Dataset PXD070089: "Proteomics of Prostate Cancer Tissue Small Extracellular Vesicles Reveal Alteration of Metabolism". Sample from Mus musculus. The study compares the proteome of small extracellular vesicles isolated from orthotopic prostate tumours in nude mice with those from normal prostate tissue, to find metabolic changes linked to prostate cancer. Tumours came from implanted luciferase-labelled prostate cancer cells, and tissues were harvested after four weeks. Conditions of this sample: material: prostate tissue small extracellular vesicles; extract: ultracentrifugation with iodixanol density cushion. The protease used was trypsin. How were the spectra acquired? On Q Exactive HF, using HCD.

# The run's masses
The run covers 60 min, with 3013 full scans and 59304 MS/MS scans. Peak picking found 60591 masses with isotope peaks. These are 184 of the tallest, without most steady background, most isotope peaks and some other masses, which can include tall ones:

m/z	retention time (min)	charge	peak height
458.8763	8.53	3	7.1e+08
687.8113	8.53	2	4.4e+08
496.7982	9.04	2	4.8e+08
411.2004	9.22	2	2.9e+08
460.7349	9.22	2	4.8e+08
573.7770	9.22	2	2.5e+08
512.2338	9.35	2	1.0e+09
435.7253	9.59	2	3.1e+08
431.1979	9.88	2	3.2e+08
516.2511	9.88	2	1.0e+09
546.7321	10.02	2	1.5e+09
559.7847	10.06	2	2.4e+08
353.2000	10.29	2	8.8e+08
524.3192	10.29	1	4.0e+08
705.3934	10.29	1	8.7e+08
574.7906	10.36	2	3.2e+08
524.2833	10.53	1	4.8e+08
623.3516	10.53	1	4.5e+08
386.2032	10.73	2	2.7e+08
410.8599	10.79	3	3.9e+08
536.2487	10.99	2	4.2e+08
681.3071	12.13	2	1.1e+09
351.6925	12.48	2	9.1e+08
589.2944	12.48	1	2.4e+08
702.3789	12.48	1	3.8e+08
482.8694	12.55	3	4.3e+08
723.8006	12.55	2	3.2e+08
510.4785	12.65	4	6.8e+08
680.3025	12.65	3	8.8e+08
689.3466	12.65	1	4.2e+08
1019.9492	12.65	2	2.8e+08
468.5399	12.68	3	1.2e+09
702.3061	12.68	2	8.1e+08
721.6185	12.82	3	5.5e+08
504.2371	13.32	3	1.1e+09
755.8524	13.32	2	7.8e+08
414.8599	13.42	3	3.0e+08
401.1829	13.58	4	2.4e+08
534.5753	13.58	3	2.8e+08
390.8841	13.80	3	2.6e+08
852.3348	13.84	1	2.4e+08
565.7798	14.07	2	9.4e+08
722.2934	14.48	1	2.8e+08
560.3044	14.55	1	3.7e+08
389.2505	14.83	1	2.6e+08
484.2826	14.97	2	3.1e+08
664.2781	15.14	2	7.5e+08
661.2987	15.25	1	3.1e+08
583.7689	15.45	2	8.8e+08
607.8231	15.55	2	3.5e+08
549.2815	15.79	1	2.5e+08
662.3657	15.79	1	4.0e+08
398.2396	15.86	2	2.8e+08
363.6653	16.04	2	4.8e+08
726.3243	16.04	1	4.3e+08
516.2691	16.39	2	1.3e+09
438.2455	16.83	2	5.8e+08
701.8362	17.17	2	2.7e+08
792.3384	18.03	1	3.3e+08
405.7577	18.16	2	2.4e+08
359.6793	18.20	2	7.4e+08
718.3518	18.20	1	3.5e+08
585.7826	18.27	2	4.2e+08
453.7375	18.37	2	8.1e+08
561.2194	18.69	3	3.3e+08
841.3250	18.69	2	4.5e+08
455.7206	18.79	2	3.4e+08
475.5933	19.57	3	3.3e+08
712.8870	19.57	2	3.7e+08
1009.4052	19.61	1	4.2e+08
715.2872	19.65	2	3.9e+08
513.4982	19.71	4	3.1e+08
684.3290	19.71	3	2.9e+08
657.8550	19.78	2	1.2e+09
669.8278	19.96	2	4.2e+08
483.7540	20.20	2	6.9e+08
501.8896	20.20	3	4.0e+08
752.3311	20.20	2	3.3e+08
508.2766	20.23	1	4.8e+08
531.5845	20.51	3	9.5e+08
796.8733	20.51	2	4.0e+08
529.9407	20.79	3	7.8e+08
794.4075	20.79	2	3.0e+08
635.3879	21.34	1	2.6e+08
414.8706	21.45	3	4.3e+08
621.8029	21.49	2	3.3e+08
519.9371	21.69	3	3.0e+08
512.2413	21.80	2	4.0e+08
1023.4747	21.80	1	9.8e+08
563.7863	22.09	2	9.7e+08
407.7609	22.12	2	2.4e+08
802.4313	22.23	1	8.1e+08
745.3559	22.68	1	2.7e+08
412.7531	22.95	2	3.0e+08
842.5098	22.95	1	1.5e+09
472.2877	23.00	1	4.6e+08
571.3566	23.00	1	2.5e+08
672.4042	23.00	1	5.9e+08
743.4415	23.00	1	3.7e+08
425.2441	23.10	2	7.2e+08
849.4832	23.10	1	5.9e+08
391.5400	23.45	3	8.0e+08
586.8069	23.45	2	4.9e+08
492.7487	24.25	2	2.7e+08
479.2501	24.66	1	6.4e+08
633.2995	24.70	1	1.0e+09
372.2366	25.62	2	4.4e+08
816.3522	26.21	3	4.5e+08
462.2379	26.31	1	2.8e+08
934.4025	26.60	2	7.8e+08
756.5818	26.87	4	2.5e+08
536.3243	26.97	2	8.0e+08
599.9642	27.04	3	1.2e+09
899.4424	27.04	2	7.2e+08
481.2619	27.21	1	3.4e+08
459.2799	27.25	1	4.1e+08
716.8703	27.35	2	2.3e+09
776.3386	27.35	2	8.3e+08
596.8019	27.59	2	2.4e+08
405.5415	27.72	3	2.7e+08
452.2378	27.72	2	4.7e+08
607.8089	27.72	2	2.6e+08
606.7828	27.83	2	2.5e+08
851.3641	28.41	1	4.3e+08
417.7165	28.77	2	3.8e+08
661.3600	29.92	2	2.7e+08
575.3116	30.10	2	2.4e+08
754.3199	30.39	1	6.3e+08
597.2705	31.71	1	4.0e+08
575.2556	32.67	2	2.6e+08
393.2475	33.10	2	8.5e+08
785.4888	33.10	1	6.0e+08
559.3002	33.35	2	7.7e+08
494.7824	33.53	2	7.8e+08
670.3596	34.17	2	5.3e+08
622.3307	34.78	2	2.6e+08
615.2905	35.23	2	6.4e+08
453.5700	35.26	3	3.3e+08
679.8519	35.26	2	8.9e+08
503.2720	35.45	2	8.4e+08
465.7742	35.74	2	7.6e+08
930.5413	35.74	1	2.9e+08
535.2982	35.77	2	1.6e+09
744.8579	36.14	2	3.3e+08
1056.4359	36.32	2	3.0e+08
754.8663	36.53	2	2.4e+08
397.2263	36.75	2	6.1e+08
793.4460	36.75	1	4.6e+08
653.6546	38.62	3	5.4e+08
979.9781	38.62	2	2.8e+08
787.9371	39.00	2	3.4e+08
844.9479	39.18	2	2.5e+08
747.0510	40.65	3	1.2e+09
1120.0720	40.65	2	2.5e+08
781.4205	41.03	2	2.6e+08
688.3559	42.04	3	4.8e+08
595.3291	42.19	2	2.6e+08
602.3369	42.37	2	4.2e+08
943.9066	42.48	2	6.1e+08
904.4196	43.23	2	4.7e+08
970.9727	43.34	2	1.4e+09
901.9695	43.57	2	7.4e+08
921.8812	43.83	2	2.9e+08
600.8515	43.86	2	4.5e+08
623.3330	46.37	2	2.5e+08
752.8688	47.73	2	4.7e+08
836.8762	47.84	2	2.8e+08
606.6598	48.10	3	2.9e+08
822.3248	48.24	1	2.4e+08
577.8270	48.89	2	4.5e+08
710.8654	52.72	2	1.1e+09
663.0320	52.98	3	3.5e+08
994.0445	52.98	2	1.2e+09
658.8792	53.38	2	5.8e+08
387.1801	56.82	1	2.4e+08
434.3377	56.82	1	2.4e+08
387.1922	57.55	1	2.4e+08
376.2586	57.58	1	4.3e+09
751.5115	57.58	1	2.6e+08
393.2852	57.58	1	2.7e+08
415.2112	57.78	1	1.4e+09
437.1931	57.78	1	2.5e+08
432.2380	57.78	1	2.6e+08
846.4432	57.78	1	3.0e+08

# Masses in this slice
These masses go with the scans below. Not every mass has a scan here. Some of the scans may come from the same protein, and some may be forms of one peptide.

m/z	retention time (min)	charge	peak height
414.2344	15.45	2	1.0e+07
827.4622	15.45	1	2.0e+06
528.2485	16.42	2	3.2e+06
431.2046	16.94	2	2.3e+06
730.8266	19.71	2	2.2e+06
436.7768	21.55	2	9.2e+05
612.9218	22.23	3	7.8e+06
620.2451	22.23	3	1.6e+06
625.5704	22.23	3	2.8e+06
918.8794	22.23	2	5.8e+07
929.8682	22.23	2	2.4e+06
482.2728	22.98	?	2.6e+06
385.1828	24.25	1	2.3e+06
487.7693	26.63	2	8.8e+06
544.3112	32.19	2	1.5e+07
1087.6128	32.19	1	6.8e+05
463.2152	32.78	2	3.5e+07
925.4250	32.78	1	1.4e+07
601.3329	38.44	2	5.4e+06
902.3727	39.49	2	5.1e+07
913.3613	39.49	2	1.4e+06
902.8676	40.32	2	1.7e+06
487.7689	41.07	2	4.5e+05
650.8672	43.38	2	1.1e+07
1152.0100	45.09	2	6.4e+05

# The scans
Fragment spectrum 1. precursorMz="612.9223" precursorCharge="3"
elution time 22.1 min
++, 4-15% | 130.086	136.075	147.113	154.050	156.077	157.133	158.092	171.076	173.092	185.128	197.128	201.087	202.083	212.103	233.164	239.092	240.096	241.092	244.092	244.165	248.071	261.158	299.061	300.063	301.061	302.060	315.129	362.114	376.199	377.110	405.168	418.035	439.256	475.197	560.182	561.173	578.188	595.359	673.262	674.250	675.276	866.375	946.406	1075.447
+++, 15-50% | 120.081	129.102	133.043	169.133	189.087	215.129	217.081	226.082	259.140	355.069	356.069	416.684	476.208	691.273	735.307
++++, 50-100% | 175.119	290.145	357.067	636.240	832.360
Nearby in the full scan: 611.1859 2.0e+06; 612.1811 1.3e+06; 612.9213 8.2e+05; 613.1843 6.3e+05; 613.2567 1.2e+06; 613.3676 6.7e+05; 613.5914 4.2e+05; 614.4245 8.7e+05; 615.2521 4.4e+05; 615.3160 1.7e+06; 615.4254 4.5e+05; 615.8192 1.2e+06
Proposed sequence: SEC[Carbamidomethyl]SNIAENPVC[Carbamidomethyl]ADDR (very high)
Protein: Serine protease inhibitor kazal-like protein, minor form (Spinkl, Q8CEK3)
Annotation:
636.240: y5+
175.119: y1+
832.360: y7+
290.145: y2+
189.087: a2+
133.043: immonium C(cam)
416.684: y7++
169.133: internal PV-CO
217.081: b2+
691.273: b6+
476.208: y4+
735.307: y6+
226.082: internal EN-H2O
197.128: internal PV
201.087: internal AE
946.406: y8+
405.168: y3+
377.110: b3+
578.188: b5+
362.114: internal C[Carbamidomethyl]SN
202.083: internal SN
157.133: internal IA-CO
244.092: internal EN
560.182: b5-H2O+
158.092: y1-NH3+
315.129: internal AEN
185.128: internal IA
475.197: internal C[Carbamidomethyl]SNI
673.262: b6-H2O+
173.092: internal AE-CO
212.103: internal NP
248.071: internal C[Carbamidomethyl]S
674.250: b6-NH3+
1075.447: y9+

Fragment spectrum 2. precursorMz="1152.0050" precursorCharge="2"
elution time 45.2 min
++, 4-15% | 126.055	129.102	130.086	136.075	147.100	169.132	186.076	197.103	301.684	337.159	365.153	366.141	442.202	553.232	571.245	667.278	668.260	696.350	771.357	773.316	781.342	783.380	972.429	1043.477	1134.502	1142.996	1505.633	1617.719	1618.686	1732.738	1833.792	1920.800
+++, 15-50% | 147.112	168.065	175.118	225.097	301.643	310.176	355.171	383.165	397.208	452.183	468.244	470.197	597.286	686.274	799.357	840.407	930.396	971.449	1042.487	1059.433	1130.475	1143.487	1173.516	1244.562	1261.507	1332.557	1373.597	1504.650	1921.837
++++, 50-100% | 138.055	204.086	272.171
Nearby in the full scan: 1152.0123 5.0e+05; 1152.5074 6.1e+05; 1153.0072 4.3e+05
Proposed sequence: ASSHSTDLMEAMAMGSVEASYK (very high)
Protein: Isoform M1 of Pyruvate kinase PKM (Pkm, P52480-2)
Annotation:
686.274: b7+
799.357: b8+
383.165: b4+
468.244: y4+
840.407: y8+
1244.562: y12+
1042.487: y10+
597.286: y5+
397.208: y3+
1059.433: b10+
470.197: b5+
971.449: y9+
355.171: a4+
1130.475: b11+
1504.650: y14+
310.176: y2+
1143.487: p-NH3++
1373.597: y13+
147.112: y1+
1332.557: b13+
930.396: b9+
1173.516: y11+
225.097: internal SH
1261.507: b12+
452.183: b5-H2O+
365.153: b4-H2O+
553.232: b6-H2O+
136.075: immonium Y
668.260: b7-H2O+
571.245: b6+
442.202: a5+
1833.792: y17+
129.102: y1-H2O+
781.342: b8-H2O+
1617.719: y15+
1142.996: p-H2O++
783.380: y7+
771.357: a8+
696.350: y6+
1732.738: y16+
130.086: y1-NH3+
197.103: internal SH-CO

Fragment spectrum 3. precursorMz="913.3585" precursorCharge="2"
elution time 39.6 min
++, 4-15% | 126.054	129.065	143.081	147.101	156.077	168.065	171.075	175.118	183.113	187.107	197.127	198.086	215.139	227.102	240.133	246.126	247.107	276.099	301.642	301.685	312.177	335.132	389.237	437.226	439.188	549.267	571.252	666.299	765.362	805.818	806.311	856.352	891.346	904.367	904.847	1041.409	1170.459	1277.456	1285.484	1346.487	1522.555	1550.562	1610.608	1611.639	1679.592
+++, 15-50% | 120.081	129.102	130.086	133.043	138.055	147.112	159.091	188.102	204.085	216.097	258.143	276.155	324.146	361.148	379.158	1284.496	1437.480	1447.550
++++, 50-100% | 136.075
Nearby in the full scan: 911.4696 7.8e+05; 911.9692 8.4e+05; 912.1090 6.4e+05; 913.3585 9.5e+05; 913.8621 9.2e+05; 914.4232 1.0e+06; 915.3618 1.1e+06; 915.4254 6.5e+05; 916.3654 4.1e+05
Proposed sequence: NTYYNEC[Carbamidomethyl]YFC[Carbamidomethyl]IEK with a sodium ion in place of a proton (+21.982 Da) (unlocalised) (high)
Protein: Serine protease inhibitor kazal-like protein, minor form (Spinkl, Q8CEK3)
Annotation:
136.075: immonium Y
216.097: b2+
147.112: y1+
258.143: y2-H2O+
129.102: y1-H2O+
1447.550: y10+
276.155: y2+
133.043: immonium C(cam)
188.102: a2+
130.086: y1-NH3+
120.081: immonium F
379.158: b3+
1284.496: y9+
361.148: b3-H2O+
1437.480: b10+
1679.592: b12+
904.847: p-NH3++
549.267: y4+
198.086: b2-H2O+
1610.608: y11+
904.367: p-H2O++
1170.459: y8+
389.237: y3+
805.818: y11++
1277.456: b9+
1550.562: b11+
856.352: y12++

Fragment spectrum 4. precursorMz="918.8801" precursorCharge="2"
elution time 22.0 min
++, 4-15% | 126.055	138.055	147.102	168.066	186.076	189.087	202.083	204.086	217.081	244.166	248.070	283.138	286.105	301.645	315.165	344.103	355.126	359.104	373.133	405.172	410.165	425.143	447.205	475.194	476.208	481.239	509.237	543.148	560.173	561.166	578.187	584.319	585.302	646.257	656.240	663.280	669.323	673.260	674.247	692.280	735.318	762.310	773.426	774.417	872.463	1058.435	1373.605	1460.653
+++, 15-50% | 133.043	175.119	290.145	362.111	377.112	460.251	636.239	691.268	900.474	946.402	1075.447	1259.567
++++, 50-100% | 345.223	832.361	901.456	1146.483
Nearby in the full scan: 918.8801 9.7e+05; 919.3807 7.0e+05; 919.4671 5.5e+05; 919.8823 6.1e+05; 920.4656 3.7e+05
The same neutral mass as scan 1, at another charge and at about the same time. The peaks in common include that scan's y1+, y2+, y3+, y4+, y5+, y7+, y8+ and y9+.
Proposed sequence: SEC[Carbamidomethyl]SNIAENPVC[Carbamidomethyl]ADDR (very high)
Protein: Serine protease inhibitor kazal-like protein, minor form (Spinkl, Q8CEK3)
Annotation:
1146.483: y10+
832.361: y7+
946.402: y8+
175.119: y1+
1075.447: y9+
290.145: y2+
636.239: y5+
133.043: immonium C(cam)
377.112: b3+
362.111: internal C[Carbamidomethyl]SN
691.268: b6+
1259.567: y11+
476.208: y4+
405.172: y3+
217.081: b2+
475.194: internal C[Carbamidomethyl]SNI
1460.653: y13+
578.187: b5+
560.173: b5-H2O+
1373.605: y12+
674.247: b6-NH3+
315.165: internal SNI
673.260: b6-H2O+
561.166: b5-NH3+
248.070: internal C[Carbamidomethyl]S
663.280: a6+
189.087: a2+
344.103: internal C[Carbamidomethyl]SN-H2O
762.310: b7+
359.104: b3-H2O+
202.083: internal SN

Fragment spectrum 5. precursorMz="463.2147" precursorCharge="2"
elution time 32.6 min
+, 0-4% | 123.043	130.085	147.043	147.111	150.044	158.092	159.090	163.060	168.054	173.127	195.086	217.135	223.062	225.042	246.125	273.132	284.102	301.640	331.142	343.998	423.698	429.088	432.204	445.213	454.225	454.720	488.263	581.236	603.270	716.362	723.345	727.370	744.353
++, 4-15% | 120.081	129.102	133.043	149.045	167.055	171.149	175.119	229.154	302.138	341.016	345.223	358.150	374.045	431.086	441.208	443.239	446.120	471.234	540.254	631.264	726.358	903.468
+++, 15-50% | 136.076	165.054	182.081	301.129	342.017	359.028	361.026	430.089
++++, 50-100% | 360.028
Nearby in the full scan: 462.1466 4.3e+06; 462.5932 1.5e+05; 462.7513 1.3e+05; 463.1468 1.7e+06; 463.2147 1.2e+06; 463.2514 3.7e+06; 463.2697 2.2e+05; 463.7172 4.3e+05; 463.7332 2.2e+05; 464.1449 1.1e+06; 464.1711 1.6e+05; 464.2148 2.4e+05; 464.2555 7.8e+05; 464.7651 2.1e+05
Proposed sequence: YHGIC[Carbamidomethyl]IY (high)
Protein: Serine protease inhibitor kazal-like protein, minor form (Spinkl, Q8CEK3)
Annotation:
136.076: immonium Y
182.081: y1+
301.129: b2+
631.264: b5+
471.234: b4+
358.150: b3+
133.043: immonium C(cam)
443.239: a4+
603.270: a5+
744.353: b6+
273.132: a2+

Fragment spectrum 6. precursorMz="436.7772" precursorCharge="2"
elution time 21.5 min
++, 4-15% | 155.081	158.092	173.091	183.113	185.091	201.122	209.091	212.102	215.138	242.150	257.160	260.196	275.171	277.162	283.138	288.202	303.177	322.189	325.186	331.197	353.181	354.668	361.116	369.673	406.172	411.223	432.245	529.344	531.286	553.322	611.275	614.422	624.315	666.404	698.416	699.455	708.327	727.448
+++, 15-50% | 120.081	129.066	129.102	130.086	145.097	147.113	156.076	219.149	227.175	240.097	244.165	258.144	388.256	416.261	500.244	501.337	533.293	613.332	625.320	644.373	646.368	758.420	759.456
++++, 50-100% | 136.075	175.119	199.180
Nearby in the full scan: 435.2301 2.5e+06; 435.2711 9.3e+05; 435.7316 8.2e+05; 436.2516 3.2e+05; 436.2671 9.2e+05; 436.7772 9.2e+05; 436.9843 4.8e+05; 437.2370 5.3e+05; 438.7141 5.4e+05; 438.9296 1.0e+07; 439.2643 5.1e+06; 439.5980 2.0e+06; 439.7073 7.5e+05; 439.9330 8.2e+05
Proposed sequence: LLLTTPSK (low); or ILLTTSPK (very low); or LLEEKLK (very low)
Different peptides fit this precursor.
Annotation (best match):
199.180: a2+
646.368: y6+
147.113: y1+
227.175: b2+
129.102: y1-H2O+
130.086: y1-NH3+
759.456: y7+
533.293: y5+
258.144: y5-H2O++
331.197: y3+
432.245: y4+

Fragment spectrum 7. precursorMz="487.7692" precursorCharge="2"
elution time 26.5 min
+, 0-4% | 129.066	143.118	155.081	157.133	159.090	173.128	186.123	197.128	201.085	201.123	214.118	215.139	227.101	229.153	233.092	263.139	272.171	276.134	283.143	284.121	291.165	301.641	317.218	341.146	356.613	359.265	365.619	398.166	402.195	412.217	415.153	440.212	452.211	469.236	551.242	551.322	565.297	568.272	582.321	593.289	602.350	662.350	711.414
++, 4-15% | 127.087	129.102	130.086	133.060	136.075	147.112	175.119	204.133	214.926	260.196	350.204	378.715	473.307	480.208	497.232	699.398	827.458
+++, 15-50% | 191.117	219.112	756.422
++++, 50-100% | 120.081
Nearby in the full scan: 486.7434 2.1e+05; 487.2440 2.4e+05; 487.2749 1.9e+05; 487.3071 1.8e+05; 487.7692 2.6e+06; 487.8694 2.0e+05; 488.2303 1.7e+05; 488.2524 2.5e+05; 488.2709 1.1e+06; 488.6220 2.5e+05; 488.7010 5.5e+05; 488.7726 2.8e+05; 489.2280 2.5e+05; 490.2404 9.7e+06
Proposed sequence: FAGPENVIK (very high)
Protein: Serine protease inhibitor kazal-like protein, minor form (Spinkl, Q8CEK3)
Annotation:
120.081: immonium F
191.117: a2+
756.422: y7+
219.112: b2+
827.458: y8+
350.204: y6++
147.112: y1+
129.102: y1-H2O+
130.086: y1-NH3+
699.398: y6+
378.715: y7++
473.307: y4+
127.087: internal GP-CO
260.196: y2+
341.146: internal PEN
440.212: internal PENV
155.081: internal GP
602.350: y5+
398.166: internal GPEN
276.134: b3+
129.066: internal AG
227.101: internal PE
214.118: internal NV
186.123: internal NV-CO
359.265: y3+
284.121: internal GPE

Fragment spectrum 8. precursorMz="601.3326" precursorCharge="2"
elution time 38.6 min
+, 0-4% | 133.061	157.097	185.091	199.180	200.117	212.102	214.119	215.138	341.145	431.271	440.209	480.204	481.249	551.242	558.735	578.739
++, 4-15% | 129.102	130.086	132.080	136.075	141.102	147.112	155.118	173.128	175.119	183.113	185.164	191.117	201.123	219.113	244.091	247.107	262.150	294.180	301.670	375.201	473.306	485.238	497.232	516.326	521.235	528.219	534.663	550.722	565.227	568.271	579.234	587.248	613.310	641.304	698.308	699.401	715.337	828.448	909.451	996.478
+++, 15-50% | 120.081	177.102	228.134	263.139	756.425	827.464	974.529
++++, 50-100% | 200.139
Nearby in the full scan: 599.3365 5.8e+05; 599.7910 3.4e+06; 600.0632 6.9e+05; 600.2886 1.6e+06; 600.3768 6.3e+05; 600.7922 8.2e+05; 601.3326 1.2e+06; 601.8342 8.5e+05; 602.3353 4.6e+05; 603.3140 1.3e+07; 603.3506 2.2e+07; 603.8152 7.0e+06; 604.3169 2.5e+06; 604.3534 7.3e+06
Relative to scan 7, the neutral mass is about 227.13 Da heavier. Recurring here: scan 7's y1+, y4+, y6+, y7+ and y8+.
Proposed sequence: NIFAGPENVIK (very high)
Protein: Serine protease inhibitor kazal-like protein, minor form (Spinkl, Q8CEK3)
Annotation:
200.139: a2+
120.081: immonium F
974.529: y9+
228.134: b2+
756.425: y7+
827.464: y8+
375.201: b3+
147.112: y1+
129.102: y1-H2O+
219.113: internal FA
699.401: y6+
191.117: internal FA-CO
130.086: y1-NH3+
473.306: y4+
244.091: internal EN
341.145: internal PEN
214.119: internal NV

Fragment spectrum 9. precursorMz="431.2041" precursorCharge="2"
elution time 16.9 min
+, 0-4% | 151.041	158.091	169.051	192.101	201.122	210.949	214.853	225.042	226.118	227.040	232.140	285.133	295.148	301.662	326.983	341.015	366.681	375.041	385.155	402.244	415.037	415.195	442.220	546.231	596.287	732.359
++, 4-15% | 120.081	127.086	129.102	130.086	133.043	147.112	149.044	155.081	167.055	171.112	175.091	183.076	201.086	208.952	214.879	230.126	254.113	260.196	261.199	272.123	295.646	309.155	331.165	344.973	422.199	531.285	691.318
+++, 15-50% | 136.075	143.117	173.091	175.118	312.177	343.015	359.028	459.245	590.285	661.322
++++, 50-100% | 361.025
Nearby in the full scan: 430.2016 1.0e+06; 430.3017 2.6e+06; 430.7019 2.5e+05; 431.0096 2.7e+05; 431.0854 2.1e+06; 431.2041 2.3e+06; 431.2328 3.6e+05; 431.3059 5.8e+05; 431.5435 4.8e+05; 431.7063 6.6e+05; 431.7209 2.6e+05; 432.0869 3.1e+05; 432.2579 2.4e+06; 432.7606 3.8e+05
Proposed sequence: EAAMFHR (very high)
Protein: Isoform M1 of Pyruvate kinase PKM (Pkm, P52480-2)
Annotation:
459.245: y3+
175.118: y1+
661.322: y5+
312.177: y2+
590.285: y4+
173.091: a2+
201.086: b2+
120.081: immonium F
183.076: b2-H2O+
295.646: y4++
422.199: p-H2O++
331.165: y5++
272.123: b3+
254.113: b3-H2O+
295.148: y2-NH3+
158.091: y1-NH3+
732.359: y6+
366.681: y6++
442.220: y3-NH3+
385.155: b4-H2O+

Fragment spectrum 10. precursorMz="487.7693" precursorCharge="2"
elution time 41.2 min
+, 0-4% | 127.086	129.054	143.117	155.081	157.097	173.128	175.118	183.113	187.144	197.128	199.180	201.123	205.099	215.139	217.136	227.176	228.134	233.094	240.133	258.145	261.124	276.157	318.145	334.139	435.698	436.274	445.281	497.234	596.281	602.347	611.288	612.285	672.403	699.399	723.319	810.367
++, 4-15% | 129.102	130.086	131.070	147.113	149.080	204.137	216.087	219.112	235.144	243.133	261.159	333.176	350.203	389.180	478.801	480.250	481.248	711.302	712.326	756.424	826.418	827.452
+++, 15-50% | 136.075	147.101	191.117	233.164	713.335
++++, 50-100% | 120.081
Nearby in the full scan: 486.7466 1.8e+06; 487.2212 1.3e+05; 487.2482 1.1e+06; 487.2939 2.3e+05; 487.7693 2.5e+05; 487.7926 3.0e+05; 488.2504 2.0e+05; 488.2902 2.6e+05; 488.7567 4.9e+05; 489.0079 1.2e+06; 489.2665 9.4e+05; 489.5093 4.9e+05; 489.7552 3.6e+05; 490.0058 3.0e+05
The same precursor as scan 7, but 15 min later. Shared peaks include scan 7's b2+, y1+, y5+, y6+, y6++, y7+ and y8+.
Proposed sequence: FAGPENVIK (moderate)
Protein: Serine protease inhibitor kazal-like protein, minor form (Spinkl, Q8CEK3), if the peptide is right
Annotation:
120.081: immonium F
191.117: a2+
756.424: y7+
147.113: y1+
129.102: y1-H2O+
219.112: b2+
130.086: y1-NH3+
827.452: y8+
350.203: y6++
699.399: y6+
602.347: y5+

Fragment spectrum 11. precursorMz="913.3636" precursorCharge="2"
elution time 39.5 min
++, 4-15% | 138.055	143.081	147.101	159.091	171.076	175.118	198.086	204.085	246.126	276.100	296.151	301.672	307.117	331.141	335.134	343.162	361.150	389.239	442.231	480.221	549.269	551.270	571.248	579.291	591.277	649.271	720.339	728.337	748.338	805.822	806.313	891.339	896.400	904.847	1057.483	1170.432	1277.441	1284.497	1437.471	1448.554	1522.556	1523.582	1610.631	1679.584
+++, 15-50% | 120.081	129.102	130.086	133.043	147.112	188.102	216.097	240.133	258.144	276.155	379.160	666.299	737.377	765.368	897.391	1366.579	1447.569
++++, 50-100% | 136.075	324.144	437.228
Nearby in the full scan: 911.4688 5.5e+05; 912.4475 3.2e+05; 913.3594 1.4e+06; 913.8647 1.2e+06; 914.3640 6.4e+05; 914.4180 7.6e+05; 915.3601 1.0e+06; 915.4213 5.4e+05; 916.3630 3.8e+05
The same precursor as scan 3 and at about the same time. The peaks in common include that scan's y1+, y2+, y3+, y4+, y9+, y10+, y11+ and y11++.
Proposed sequence: NTYYNEC[Carbamidomethyl]YFC[Carbamidomethyl]IEK + a sodium ion in place of a proton (+21.982 Da) (site open) (high)
Protein: Serine protease inhibitor kazal-like protein, minor form (Spinkl, Q8CEK3)
Annotation:
136.075: immonium Y
216.097: b2+
147.112: y1+
258.144: y2-H2O+
129.102: y1-H2O+
276.155: y2+
188.102: a2+
130.086: y1-NH3+
133.043: immonium C(cam)
120.081: immonium F
1447.569: y10+
379.160: b3+
1284.497: y9+
198.086: b2-H2O+
904.847: p-NH3++
361.150: b3-H2O+
549.269: y4+
805.822: y11++
1437.471: b10+
389.239: y3+
1610.631: y11+
1277.441: b9+

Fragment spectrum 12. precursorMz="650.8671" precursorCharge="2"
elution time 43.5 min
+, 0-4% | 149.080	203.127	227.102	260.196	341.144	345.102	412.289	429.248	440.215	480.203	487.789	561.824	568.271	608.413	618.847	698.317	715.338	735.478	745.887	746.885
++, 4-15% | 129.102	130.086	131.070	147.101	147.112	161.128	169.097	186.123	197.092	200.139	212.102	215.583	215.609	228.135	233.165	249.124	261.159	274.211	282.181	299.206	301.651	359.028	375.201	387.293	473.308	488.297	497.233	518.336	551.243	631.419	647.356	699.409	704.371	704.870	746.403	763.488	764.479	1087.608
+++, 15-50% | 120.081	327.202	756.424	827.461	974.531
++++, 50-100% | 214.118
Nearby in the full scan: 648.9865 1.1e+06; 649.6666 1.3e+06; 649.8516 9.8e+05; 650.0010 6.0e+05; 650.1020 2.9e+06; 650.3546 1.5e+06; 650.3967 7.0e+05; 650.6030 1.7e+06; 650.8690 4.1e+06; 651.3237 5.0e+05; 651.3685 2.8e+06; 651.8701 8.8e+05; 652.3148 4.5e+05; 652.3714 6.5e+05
Compared with scan 8, this peptide measures about 99.07 Da heavier. Shared peaks include scan 8's y1+, y4+, y7+, y8+ and y9+. Shifted by that mass: scan 8's b2+ to 327.202 (b3+ here).
Proposed sequence: VNIFAGPENVIK (very high)
Protein: Serine protease inhibitor kazal-like protein, minor form (Spinkl, Q8CEK3)
Annotation:
214.118: b2+
827.461: y8+
974.531: y9+
756.424: y7+
327.202: b3+
120.081: immonium F
197.092: b2-NH3+
200.139: internal NI-CO
233.165: internal IF-CO
147.112: y1+
186.123: a2+
1087.608: y10+
228.135: internal NI
261.159: internal IF
130.086: y1-NH3+
299.206: a3+
473.308: y4+
129.102: y1-H2O+
375.201: internal NIF
440.215: internal PENV
227.102: internal PE
260.196: y2+
341.144: internal PEN

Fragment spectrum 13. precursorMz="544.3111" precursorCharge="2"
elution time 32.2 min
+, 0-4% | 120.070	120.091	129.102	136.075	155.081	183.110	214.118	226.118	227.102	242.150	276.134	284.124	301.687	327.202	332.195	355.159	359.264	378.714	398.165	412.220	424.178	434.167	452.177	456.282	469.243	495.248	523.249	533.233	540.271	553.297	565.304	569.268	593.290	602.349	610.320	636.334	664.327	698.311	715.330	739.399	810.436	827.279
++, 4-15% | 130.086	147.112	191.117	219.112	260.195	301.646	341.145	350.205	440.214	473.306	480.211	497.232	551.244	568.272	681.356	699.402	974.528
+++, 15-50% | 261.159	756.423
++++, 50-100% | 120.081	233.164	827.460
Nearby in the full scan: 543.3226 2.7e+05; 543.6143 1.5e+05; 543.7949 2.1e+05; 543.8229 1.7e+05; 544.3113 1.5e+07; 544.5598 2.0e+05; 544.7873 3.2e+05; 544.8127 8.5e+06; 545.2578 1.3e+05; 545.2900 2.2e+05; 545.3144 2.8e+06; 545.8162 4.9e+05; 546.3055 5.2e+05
Relative to scan 7, the neutral mass is about 113.08 Da heavier. The peaks in common include scan 7's y3+, y4+, y5+, y6+, y6++, y7+, y7++ and y8+. Shifted by that mass: scan 7's b2+ to 332.195 (b3+ here).
Proposed sequence: IFAGPENVIK (very high)
Protein: Serine protease inhibitor kazal-like protein, minor form (Spinkl, Q8CEK3)
Annotation:
233.164: a2+
120.081: immonium F
827.460: y8+
261.159: b2+
756.423: y7+
974.528: y9+
699.402: y6+
191.117: internal FA-CO
350.205: y6++
147.112: y1+
219.112: internal FA
473.306: y4+
440.214: internal PENV
341.145: internal PEN
260.195: y2+
130.086: y1-NH3+
227.102: internal PE
359.264: y3+
284.124: internal GPE
332.195: b3+
214.118: internal NV
129.102: y1-H2O+
398.165: internal GPEN
378.714: y7++
355.159: internal AGPE
553.297: internal PENVI
456.282: y4-NH3+
276.134: internal FAG
810.436: y8-NH3+
327.202: internal NVI
155.081: internal GP
739.399: y7-NH3+
602.349: y5+
226.118: internal AGP

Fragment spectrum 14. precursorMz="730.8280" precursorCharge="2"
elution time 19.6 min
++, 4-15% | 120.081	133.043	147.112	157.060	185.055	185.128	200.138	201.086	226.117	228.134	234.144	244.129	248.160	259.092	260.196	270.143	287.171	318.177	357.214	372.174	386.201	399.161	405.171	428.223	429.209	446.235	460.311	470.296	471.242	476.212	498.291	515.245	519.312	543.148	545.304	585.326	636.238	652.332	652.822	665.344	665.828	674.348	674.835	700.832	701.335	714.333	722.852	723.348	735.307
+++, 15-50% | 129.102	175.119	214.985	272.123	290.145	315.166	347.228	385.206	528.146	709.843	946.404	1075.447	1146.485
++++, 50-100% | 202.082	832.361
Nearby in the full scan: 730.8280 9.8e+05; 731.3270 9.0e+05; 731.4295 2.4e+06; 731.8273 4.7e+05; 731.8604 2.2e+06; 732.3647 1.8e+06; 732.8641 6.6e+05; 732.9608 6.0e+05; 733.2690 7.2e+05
Compared with scan 1, the neutral mass is about 376.10 Da lighter. Shared peaks include scan 1's y2+, y3+, y4+, y5+, y6+, y7+, y8+ and y9+. Shifted by that mass: scan 1's b5+ to 202.082 (b2+ here), b6+ to 315.166 (b3+ here).
Proposed sequence: SNIAENPVC[Carbamidomethyl]ADDR (very high)
Protein: Serine protease inhibitor kazal-like protein, minor form (Spinkl, Q8CEK3)
Annotation:
202.082: b2+
832.361: y7+
315.166: b3+
946.404: y8+
1146.485: y10+
175.119: y1+
290.145: y2+
1075.447: y9+
636.238: y5+
386.201: b4+
228.134: internal NI
133.043: immonium C(cam)
185.055: b2-NH3+
476.212: y4+
287.171: a3+
185.128: internal IA
200.138: internal NI-CO
405.171: y3+
515.245: b5+
735.307: y6+
201.086: internal AE

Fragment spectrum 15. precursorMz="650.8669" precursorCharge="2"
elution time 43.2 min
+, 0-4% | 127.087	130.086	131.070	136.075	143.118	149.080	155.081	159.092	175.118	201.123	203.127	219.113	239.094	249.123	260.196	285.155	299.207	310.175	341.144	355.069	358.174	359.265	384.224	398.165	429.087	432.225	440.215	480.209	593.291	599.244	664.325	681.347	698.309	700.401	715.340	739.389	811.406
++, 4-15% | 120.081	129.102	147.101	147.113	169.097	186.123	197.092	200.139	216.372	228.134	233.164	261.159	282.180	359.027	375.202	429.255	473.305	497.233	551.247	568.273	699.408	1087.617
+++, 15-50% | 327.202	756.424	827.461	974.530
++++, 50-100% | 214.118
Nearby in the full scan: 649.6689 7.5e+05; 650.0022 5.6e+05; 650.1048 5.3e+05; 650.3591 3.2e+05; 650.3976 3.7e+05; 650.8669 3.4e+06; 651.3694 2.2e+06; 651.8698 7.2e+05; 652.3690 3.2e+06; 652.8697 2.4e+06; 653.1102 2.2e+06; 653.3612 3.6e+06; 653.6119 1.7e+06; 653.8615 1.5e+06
The same precursor as scan 12 and at about the same time. Recurring here: that scan's b3+, y1+, y2+, y4+, y7+, y8+, y9+ and y10+.
Proposed sequence: VNIFAGPENVIK (very high)
Protein: Serine protease inhibitor kazal-like protein, minor form (Spinkl, Q8CEK3)
Annotation:
214.118: b2+
756.424: y7+
827.461: y8+
974.530: y9+
327.202: b3+
120.081: immonium F
197.092: b2-NH3+
200.139: internal NI-CO
233.164: internal IF-CO
699.408: y6+
228.134: internal NI
186.123: a2+
1087.617: y10+
147.113: y1+
473.305: y4+
261.159: internal IF
129.102: y1-H2O+
375.202: internal NIF
341.144: internal PEN
130.086: y1-NH3+
440.215: internal PENV
260.196: y2+
299.207: a3+
219.113: internal FA
155.081: internal GP
398.165: internal GPEN
127.087: internal GP-CO
739.389: y7-NH3+
359.265: y3+
310.175: b3-NH3+
811.406: b8-NH3+

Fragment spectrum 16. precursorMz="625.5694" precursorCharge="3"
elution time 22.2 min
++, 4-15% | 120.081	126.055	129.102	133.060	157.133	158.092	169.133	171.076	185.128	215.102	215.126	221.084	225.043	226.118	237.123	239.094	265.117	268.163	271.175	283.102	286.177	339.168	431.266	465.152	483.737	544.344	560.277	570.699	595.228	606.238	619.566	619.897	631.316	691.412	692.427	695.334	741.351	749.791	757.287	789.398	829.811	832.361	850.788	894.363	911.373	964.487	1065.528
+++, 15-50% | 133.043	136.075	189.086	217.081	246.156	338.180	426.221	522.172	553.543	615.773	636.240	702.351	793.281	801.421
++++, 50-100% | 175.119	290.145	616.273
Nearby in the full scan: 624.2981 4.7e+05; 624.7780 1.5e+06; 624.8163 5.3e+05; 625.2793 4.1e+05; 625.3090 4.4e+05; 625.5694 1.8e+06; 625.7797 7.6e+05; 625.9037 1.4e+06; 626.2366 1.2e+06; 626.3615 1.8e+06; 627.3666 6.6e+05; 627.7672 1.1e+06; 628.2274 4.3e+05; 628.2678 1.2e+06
Proposed sequence: SEC[Carbamidomethyl]SNIAENPVC[Carbamidomethyl]ADDR and a calcium ion in place of two protons (+37.947 Da), position not fixed by the fragments (low)
Protein: Serine protease inhibitor kazal-like protein, minor form (Spinkl, Q8CEK3), if the peptide is right
Annotation:
175.119: y1+
290.145: y2+
189.086: a2+
636.240: y5+
553.543: y14+++
133.043: immonium C(cam)
217.081: b2+
832.361: y7+
619.897: p-NH3+++
829.811: y14++
158.092: y1-NH3+
619.566: p-H2O+++
749.791: y13++

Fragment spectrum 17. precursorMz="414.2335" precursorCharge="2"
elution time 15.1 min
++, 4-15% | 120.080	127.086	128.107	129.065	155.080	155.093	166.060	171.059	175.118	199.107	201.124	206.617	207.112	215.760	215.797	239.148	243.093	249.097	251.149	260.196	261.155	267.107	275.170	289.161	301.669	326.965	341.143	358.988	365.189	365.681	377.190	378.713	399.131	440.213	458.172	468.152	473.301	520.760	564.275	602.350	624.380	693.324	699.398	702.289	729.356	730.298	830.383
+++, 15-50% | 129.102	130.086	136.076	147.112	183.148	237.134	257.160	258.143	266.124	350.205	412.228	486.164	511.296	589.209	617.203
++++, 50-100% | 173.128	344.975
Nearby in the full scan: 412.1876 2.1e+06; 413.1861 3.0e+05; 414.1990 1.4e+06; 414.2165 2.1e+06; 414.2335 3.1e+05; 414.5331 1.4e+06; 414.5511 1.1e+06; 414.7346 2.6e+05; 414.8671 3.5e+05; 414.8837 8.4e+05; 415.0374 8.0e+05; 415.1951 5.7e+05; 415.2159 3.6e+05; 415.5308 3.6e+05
Compared with scan 7, the neutral mass is about 147.07 Da lighter. The peaks in common include that scan's y1+, y2+, y4+, y5+, y6+, y6++ and y7++. Moved by the same mass: scan 7's b3+ to 129.065 (b2+ here).
Proposed sequence: AGPENVIK (very high)
Protein: Serine protease inhibitor kazal-like protein, minor form (Spinkl, Q8CEK3)
Annotation:
350.205: y6++
147.112: y1+
129.102: y1-H2O+
130.086: y1-NH3+
129.065: b2+
602.350: y5+
699.398: y6+
378.713: y7++
473.301: y4+
260.196: y2+

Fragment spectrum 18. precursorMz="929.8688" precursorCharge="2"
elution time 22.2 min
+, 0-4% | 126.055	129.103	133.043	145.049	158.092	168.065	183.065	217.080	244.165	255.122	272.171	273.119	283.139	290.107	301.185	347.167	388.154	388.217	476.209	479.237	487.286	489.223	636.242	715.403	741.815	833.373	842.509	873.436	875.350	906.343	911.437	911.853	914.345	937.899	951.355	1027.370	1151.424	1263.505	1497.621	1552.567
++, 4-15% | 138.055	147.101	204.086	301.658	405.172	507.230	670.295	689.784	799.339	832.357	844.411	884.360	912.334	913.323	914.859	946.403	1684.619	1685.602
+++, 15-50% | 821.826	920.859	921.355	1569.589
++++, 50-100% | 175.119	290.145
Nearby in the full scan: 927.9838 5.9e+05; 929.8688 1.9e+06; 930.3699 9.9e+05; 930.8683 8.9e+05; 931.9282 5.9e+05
Against scan 4, the neutral mass is about 21.98 Da heavier. Recurring here: that scan's b2+, y1+, y2+, y3+, y4+, y5+, y7+ and y8+.
Proposed sequence: SEC[Carbamidomethyl]SNIAENPVC[Carbamidomethyl]ADDR plus a sodium ion in place of a proton (+21.982 Da), site not determined (high)
Protein: Serine protease inhibitor kazal-like protein, minor form (Spinkl, Q8CEK3)
Annotation:
290.145: y2+
175.119: y1+
1569.589: b14+
921.355: p-NH3++
920.859: p-H2O++
821.826: y14++
1684.619: b15+
832.357: y7+
946.403: y8+
913.323: b8+
405.172: y3+
689.784: y12-NH3++
273.119: y2-NH3+
1027.370: b9+
636.242: y5+
158.092: y1-NH3+
741.815: y13++
476.209: y4+
217.080: b2+
1151.424: y10-NH3+
133.043: immonium C(cam)
1552.567: b14-NH3+

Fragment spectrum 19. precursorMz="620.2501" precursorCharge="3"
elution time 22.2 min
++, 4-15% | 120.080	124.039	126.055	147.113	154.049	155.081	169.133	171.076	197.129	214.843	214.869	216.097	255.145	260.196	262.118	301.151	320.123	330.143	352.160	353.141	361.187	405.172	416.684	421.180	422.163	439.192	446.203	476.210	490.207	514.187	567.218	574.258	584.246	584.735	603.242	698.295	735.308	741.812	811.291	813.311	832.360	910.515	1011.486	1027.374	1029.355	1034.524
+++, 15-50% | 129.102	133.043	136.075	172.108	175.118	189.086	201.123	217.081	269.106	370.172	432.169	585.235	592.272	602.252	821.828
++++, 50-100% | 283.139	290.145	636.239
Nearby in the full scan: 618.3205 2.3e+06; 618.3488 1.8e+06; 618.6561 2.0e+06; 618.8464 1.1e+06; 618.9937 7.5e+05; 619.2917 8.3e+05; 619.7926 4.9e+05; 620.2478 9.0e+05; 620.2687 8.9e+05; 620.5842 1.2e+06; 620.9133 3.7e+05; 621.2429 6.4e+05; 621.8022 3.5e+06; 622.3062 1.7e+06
The same neutral mass as scan 18, at another charge and at about the same time. The peaks in common include that scan's y1+, y2+, y3+, y4+, y5+, y7+, y13++ and y14++.
Proposed sequence: SEC[Carbamidomethyl]SNIAENPVC[Carbamidomethyl]ADDR plus a sodium ion in place of a proton (+21.982 Da), site not determined (high)
Protein: Serine protease inhibitor kazal-like protein, minor form (Spinkl, Q8CEK3)
Annotation:
636.239: y5+
290.145: y2+
175.118: y1+
189.086: a2+
217.081: b2+
133.043: immonium C(cam)
821.828: y14++
1027.374: b9+
741.812: y13++
416.684: y7++
832.360: y7+
476.210: y4+
584.735: y10++
735.308: y6+
405.172: y3+
813.311: y14-NH3++
698.295: y12++

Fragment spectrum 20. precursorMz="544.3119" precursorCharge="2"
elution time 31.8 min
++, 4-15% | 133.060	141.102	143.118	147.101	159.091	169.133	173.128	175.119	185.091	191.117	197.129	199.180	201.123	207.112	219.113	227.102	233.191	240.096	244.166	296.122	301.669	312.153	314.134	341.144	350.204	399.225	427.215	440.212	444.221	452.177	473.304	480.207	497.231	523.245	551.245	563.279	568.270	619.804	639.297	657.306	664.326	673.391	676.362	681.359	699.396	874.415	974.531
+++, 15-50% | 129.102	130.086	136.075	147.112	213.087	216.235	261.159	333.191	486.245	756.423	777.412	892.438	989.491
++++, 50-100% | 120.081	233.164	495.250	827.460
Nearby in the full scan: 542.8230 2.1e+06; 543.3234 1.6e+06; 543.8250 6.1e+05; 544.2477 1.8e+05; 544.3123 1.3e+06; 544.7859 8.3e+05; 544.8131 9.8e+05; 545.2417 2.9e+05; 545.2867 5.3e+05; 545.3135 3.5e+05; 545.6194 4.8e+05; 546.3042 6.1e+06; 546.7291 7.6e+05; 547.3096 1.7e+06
Same precursor as scan 13 and at about the same time. Recurring here: scan 13's b2+, y1+, y4+, y6+, y6++, y7+, y8+ and y9+.
Proposed sequence: IFAGPENVIK (very high)
Protein: Serine protease inhibitor kazal-like protein, minor form (Spinkl, Q8CEK3)
Annotation:
233.164: a2+
120.081: immonium F
827.460: y8+
261.159: b2+
147.112: y1+
756.423: y7+
129.102: y1-H2O+
130.086: y1-NH3+
974.531: y9+
440.212: internal PENV
699.396: y6+
473.304: y4+
350.204: y6++
341.144: internal PEN

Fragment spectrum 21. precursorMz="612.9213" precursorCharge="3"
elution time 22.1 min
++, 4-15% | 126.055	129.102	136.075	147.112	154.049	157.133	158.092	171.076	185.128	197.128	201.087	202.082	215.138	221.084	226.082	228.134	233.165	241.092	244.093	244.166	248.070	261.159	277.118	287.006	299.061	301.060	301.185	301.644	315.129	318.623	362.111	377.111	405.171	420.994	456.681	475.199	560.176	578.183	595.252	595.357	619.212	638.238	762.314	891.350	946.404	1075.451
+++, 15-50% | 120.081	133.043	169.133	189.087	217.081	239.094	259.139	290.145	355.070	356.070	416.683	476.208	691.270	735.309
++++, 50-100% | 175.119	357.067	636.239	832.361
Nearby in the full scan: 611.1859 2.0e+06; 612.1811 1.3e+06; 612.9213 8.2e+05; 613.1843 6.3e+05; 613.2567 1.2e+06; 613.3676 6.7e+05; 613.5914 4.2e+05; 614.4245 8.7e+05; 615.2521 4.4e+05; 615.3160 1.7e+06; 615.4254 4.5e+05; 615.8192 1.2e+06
The same precursor as scan 1 and at about the same time. The peaks in common include that scan's y3+, y4+, y5+, y6+, y7+, y7++, y8+ and y9+.
Proposed sequence: SEC[Carbamidomethyl]SNIAENPVC[Carbamidomethyl]ADDR (very high)
Protein: Serine protease inhibitor kazal-like protein, minor form (Spinkl, Q8CEK3)
Annotation:
636.239: y5+
832.361: y7+
175.119: y1+
290.145: y2+
189.087: a2+
416.683: y7++
169.133: internal PV-CO
133.043: immonium C(cam)
217.081: b2+
691.270: b6+
735.309: y6+
476.208: y4+
197.128: internal PV
201.087: internal AE
362.111: internal C[Carbamidomethyl]SN
226.082: internal EN-H2O
946.404: y8+
578.183: b5+
377.111: b3+
405.171: y3+
244.093: internal EN
475.199: internal C[Carbamidomethyl]SNI
619.212: y5-NH3+
560.176: b5-H2O+
158.092: y1-NH3+
202.082: internal SN
157.133: internal IA-CO
248.070: internal C[Carbamidomethyl]S
185.128: internal IA
315.129: internal AEN
762.314: b7+
891.350: b8+
228.134: internal NI
1075.451: y9+
318.623: y5++

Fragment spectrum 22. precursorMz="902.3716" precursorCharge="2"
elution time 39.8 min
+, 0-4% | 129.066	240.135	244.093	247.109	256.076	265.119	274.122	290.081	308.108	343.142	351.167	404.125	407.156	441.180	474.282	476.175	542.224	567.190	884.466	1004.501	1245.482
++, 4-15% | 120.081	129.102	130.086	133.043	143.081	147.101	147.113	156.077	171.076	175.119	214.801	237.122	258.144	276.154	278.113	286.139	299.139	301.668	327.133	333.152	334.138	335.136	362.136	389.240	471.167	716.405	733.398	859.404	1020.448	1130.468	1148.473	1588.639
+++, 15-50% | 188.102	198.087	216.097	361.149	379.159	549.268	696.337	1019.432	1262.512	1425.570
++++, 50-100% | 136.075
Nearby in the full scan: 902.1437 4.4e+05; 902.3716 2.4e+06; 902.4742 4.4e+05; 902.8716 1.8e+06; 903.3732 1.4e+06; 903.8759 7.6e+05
Against scan 3, this peptide measures about 21.97 Da lighter. Recurring here: that scan's b2+, b3+, y1+, y2+, y3+ and y4+. Shifted by that mass: scan 3's y8+ to 1148.473, y9+ to 1262.512, y10+ to 1425.570, y11+ to 1588.639.
Proposed sequence: NTYYNEC[Carbamidomethyl]YFC[Carbamidomethyl]IEK (very high)
Protein: Serine protease inhibitor kazal-like protein, minor form (Spinkl, Q8CEK3)
Annotation:
136.075: immonium Y
216.097: b2+
188.102: a2+
549.268: y4+
1262.512: y9+
379.159: b3+
361.149: b3-H2O+
1425.570: y10+
1019.432: y7+
198.087: b2-H2O+
696.337: y5+
258.144: y2-H2O+
299.139: internal YY-CO
276.154: y2+
859.404: y6+
1148.473: y8+
147.113: y1+
389.240: y3+
237.122: internal TY-CO
129.102: y1-H2O+
362.136: b3-NH3+
1588.639: y11+
133.043: immonium C(cam)
130.086: y1-NH3+
471.167: internal C[Carbamidomethyl]YF
278.113: internal YN
327.133: internal YY
120.081: immonium F
1130.468: y8-H2O+
265.119: internal TY
244.093: internal NE
407.156: internal YNE
247.109: internal TY-H2O
351.167: a3+
404.125: internal NEC[Carbamidomethyl]
1245.482: y9-NH3+
290.081: internal EC[Carbamidomethyl]
274.122: internal C[Carbamidomethyl]I
308.108: internal FC[Carbamidomethyl]
542.224: b4+

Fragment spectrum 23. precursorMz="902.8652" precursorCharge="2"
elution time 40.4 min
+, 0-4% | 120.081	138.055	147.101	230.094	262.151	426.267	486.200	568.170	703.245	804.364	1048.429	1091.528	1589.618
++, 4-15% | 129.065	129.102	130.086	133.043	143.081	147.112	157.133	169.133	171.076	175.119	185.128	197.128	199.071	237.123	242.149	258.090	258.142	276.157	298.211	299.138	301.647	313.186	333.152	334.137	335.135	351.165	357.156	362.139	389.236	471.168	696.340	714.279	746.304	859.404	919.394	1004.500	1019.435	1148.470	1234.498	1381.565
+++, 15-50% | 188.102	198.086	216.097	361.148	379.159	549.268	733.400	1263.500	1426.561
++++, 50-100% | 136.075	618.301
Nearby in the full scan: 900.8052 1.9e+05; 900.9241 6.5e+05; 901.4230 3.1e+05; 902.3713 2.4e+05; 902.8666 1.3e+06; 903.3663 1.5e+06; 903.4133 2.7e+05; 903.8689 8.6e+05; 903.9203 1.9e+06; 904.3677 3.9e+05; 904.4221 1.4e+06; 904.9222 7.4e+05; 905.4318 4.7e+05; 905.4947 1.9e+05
Against scan 22, this peptide measures about 0.99 Da heavier. Shared peaks include that scan's y1+, y2+, y3+, y4+, y5+, y6+, y7+ and y8+. Moved by the same mass: scan 22's y9+ to 1263.500, y10+ to 1426.561, y11+ to 1589.618.
Proposed sequence: NTYYN[Deamidated]EC[Carbamidomethyl]YFC[Carbamidomethyl]IEK (very high)
Protein: Serine protease inhibitor kazal-like protein, minor form (Spinkl, Q8CEK3)
Annotation:
136.075: immonium Y
216.097: b2+
188.102: a2+
1263.500: y9+
361.148: b3-H2O+
379.159: b3+
198.086: b2-H2O+
549.268: y4+
1426.561: y10+
1019.435: y7+
696.340: y5+
258.142: y2-H2O+
1148.470: y8+
276.157: y2+
147.112: y1+
129.102: y1-H2O+
859.404: y6+
133.043: immonium C(cam)
130.086: y1-NH3+
471.168: internal C[Carbamidomethyl]YF
199.071: b2-NH3+
389.236: y3+
351.165: a3+
120.081: immonium F
1589.618: y11+
568.170: internal YN[Deamidated]EC[Carbamidomethyl]

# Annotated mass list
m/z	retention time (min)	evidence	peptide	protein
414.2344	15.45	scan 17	AGPENVIK	Spinkl
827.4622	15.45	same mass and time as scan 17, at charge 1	AGPENVIK	Spinkl
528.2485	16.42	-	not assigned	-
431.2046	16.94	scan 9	EAAMFHR	Pkm
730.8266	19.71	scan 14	SNIAENPVC[Carbamidomethyl]ADDR	Spinkl
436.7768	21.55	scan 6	LLLTTPSK (uncertain)	-
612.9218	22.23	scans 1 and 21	SEC[Carbamidomethyl]SNIAENPVC[Carbamidomethyl]ADDR	Spinkl
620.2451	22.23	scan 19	SEC[Carbamidomethyl]SNIAENPVC[Carbamidomethyl]ADDR + a sodium ion in place of a proton (+21.982 Da) (site open)	Spinkl
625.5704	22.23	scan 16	SEC[Carbamidomethyl]SNIAENPVC[Carbamidomethyl]ADDR + a calcium ion in place of two protons (+37.947 Da) (site open) (only a guess)	Spinkl, if the peptide is right
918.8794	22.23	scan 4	SEC[Carbamidomethyl]SNIAENPVC[Carbamidomethyl]ADDR	Spinkl
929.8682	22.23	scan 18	SEC[Carbamidomethyl]SNIAENPVC[Carbamidomethyl]ADDR and a sodium ion in place of a proton (+21.982 Da), position not fixed by the fragments	Spinkl
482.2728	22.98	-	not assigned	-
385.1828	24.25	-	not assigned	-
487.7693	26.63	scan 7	FAGPENVIK	Spinkl
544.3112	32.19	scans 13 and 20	IFAGPENVIK	Spinkl
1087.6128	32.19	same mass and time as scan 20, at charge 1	IFAGPENVIK	Spinkl
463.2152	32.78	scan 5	YHGIC[Carbamidomethyl]IY	Spinkl
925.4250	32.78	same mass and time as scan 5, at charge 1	YHGIC[Carbamidomethyl]IY	Spinkl
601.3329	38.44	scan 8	NIFAGPENVIK	Spinkl
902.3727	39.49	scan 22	NTYYNEC[Carbamidomethyl]YFC[Carbamidomethyl]IEK	Spinkl
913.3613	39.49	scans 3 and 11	NTYYNEC[Carbamidomethyl]YFC[Carbamidomethyl]IEK + a sodium ion in place of a proton (+21.982 Da) (site open)	Spinkl
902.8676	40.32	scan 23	NTYYN[Deamidated]EC[Carbamidomethyl]YFC[Carbamidomethyl]IEK	Spinkl
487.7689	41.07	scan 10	FAGPENVIK (uncertain)	Spinkl, if the peptide is right
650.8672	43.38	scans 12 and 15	VNIFAGPENVIK	Spinkl
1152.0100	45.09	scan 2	ASSHSTDLMEAMAMGSVEASYK	Pkm

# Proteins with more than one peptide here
- Scans 1, 3, 4, 5, 7, 8, 11, 12, 13, 14, 15, 17, 18, 19, 20, 21, 22 and 23: 9 peptides of Serine protease inhibitor kazal-like protein, minor form (Spinkl, Q8CEK3). These scans cover residues 24-35, 46-74 and 83-89 of its 90 residues. Scans 10 and 16 may belong here too.
- Scans 2 and 9: 2 peptides of Isoform M1 of Pyruvate kinase PKM (Pkm, P52480-2). These scans cover residues 386-392 and 401-422 of its 531 residues.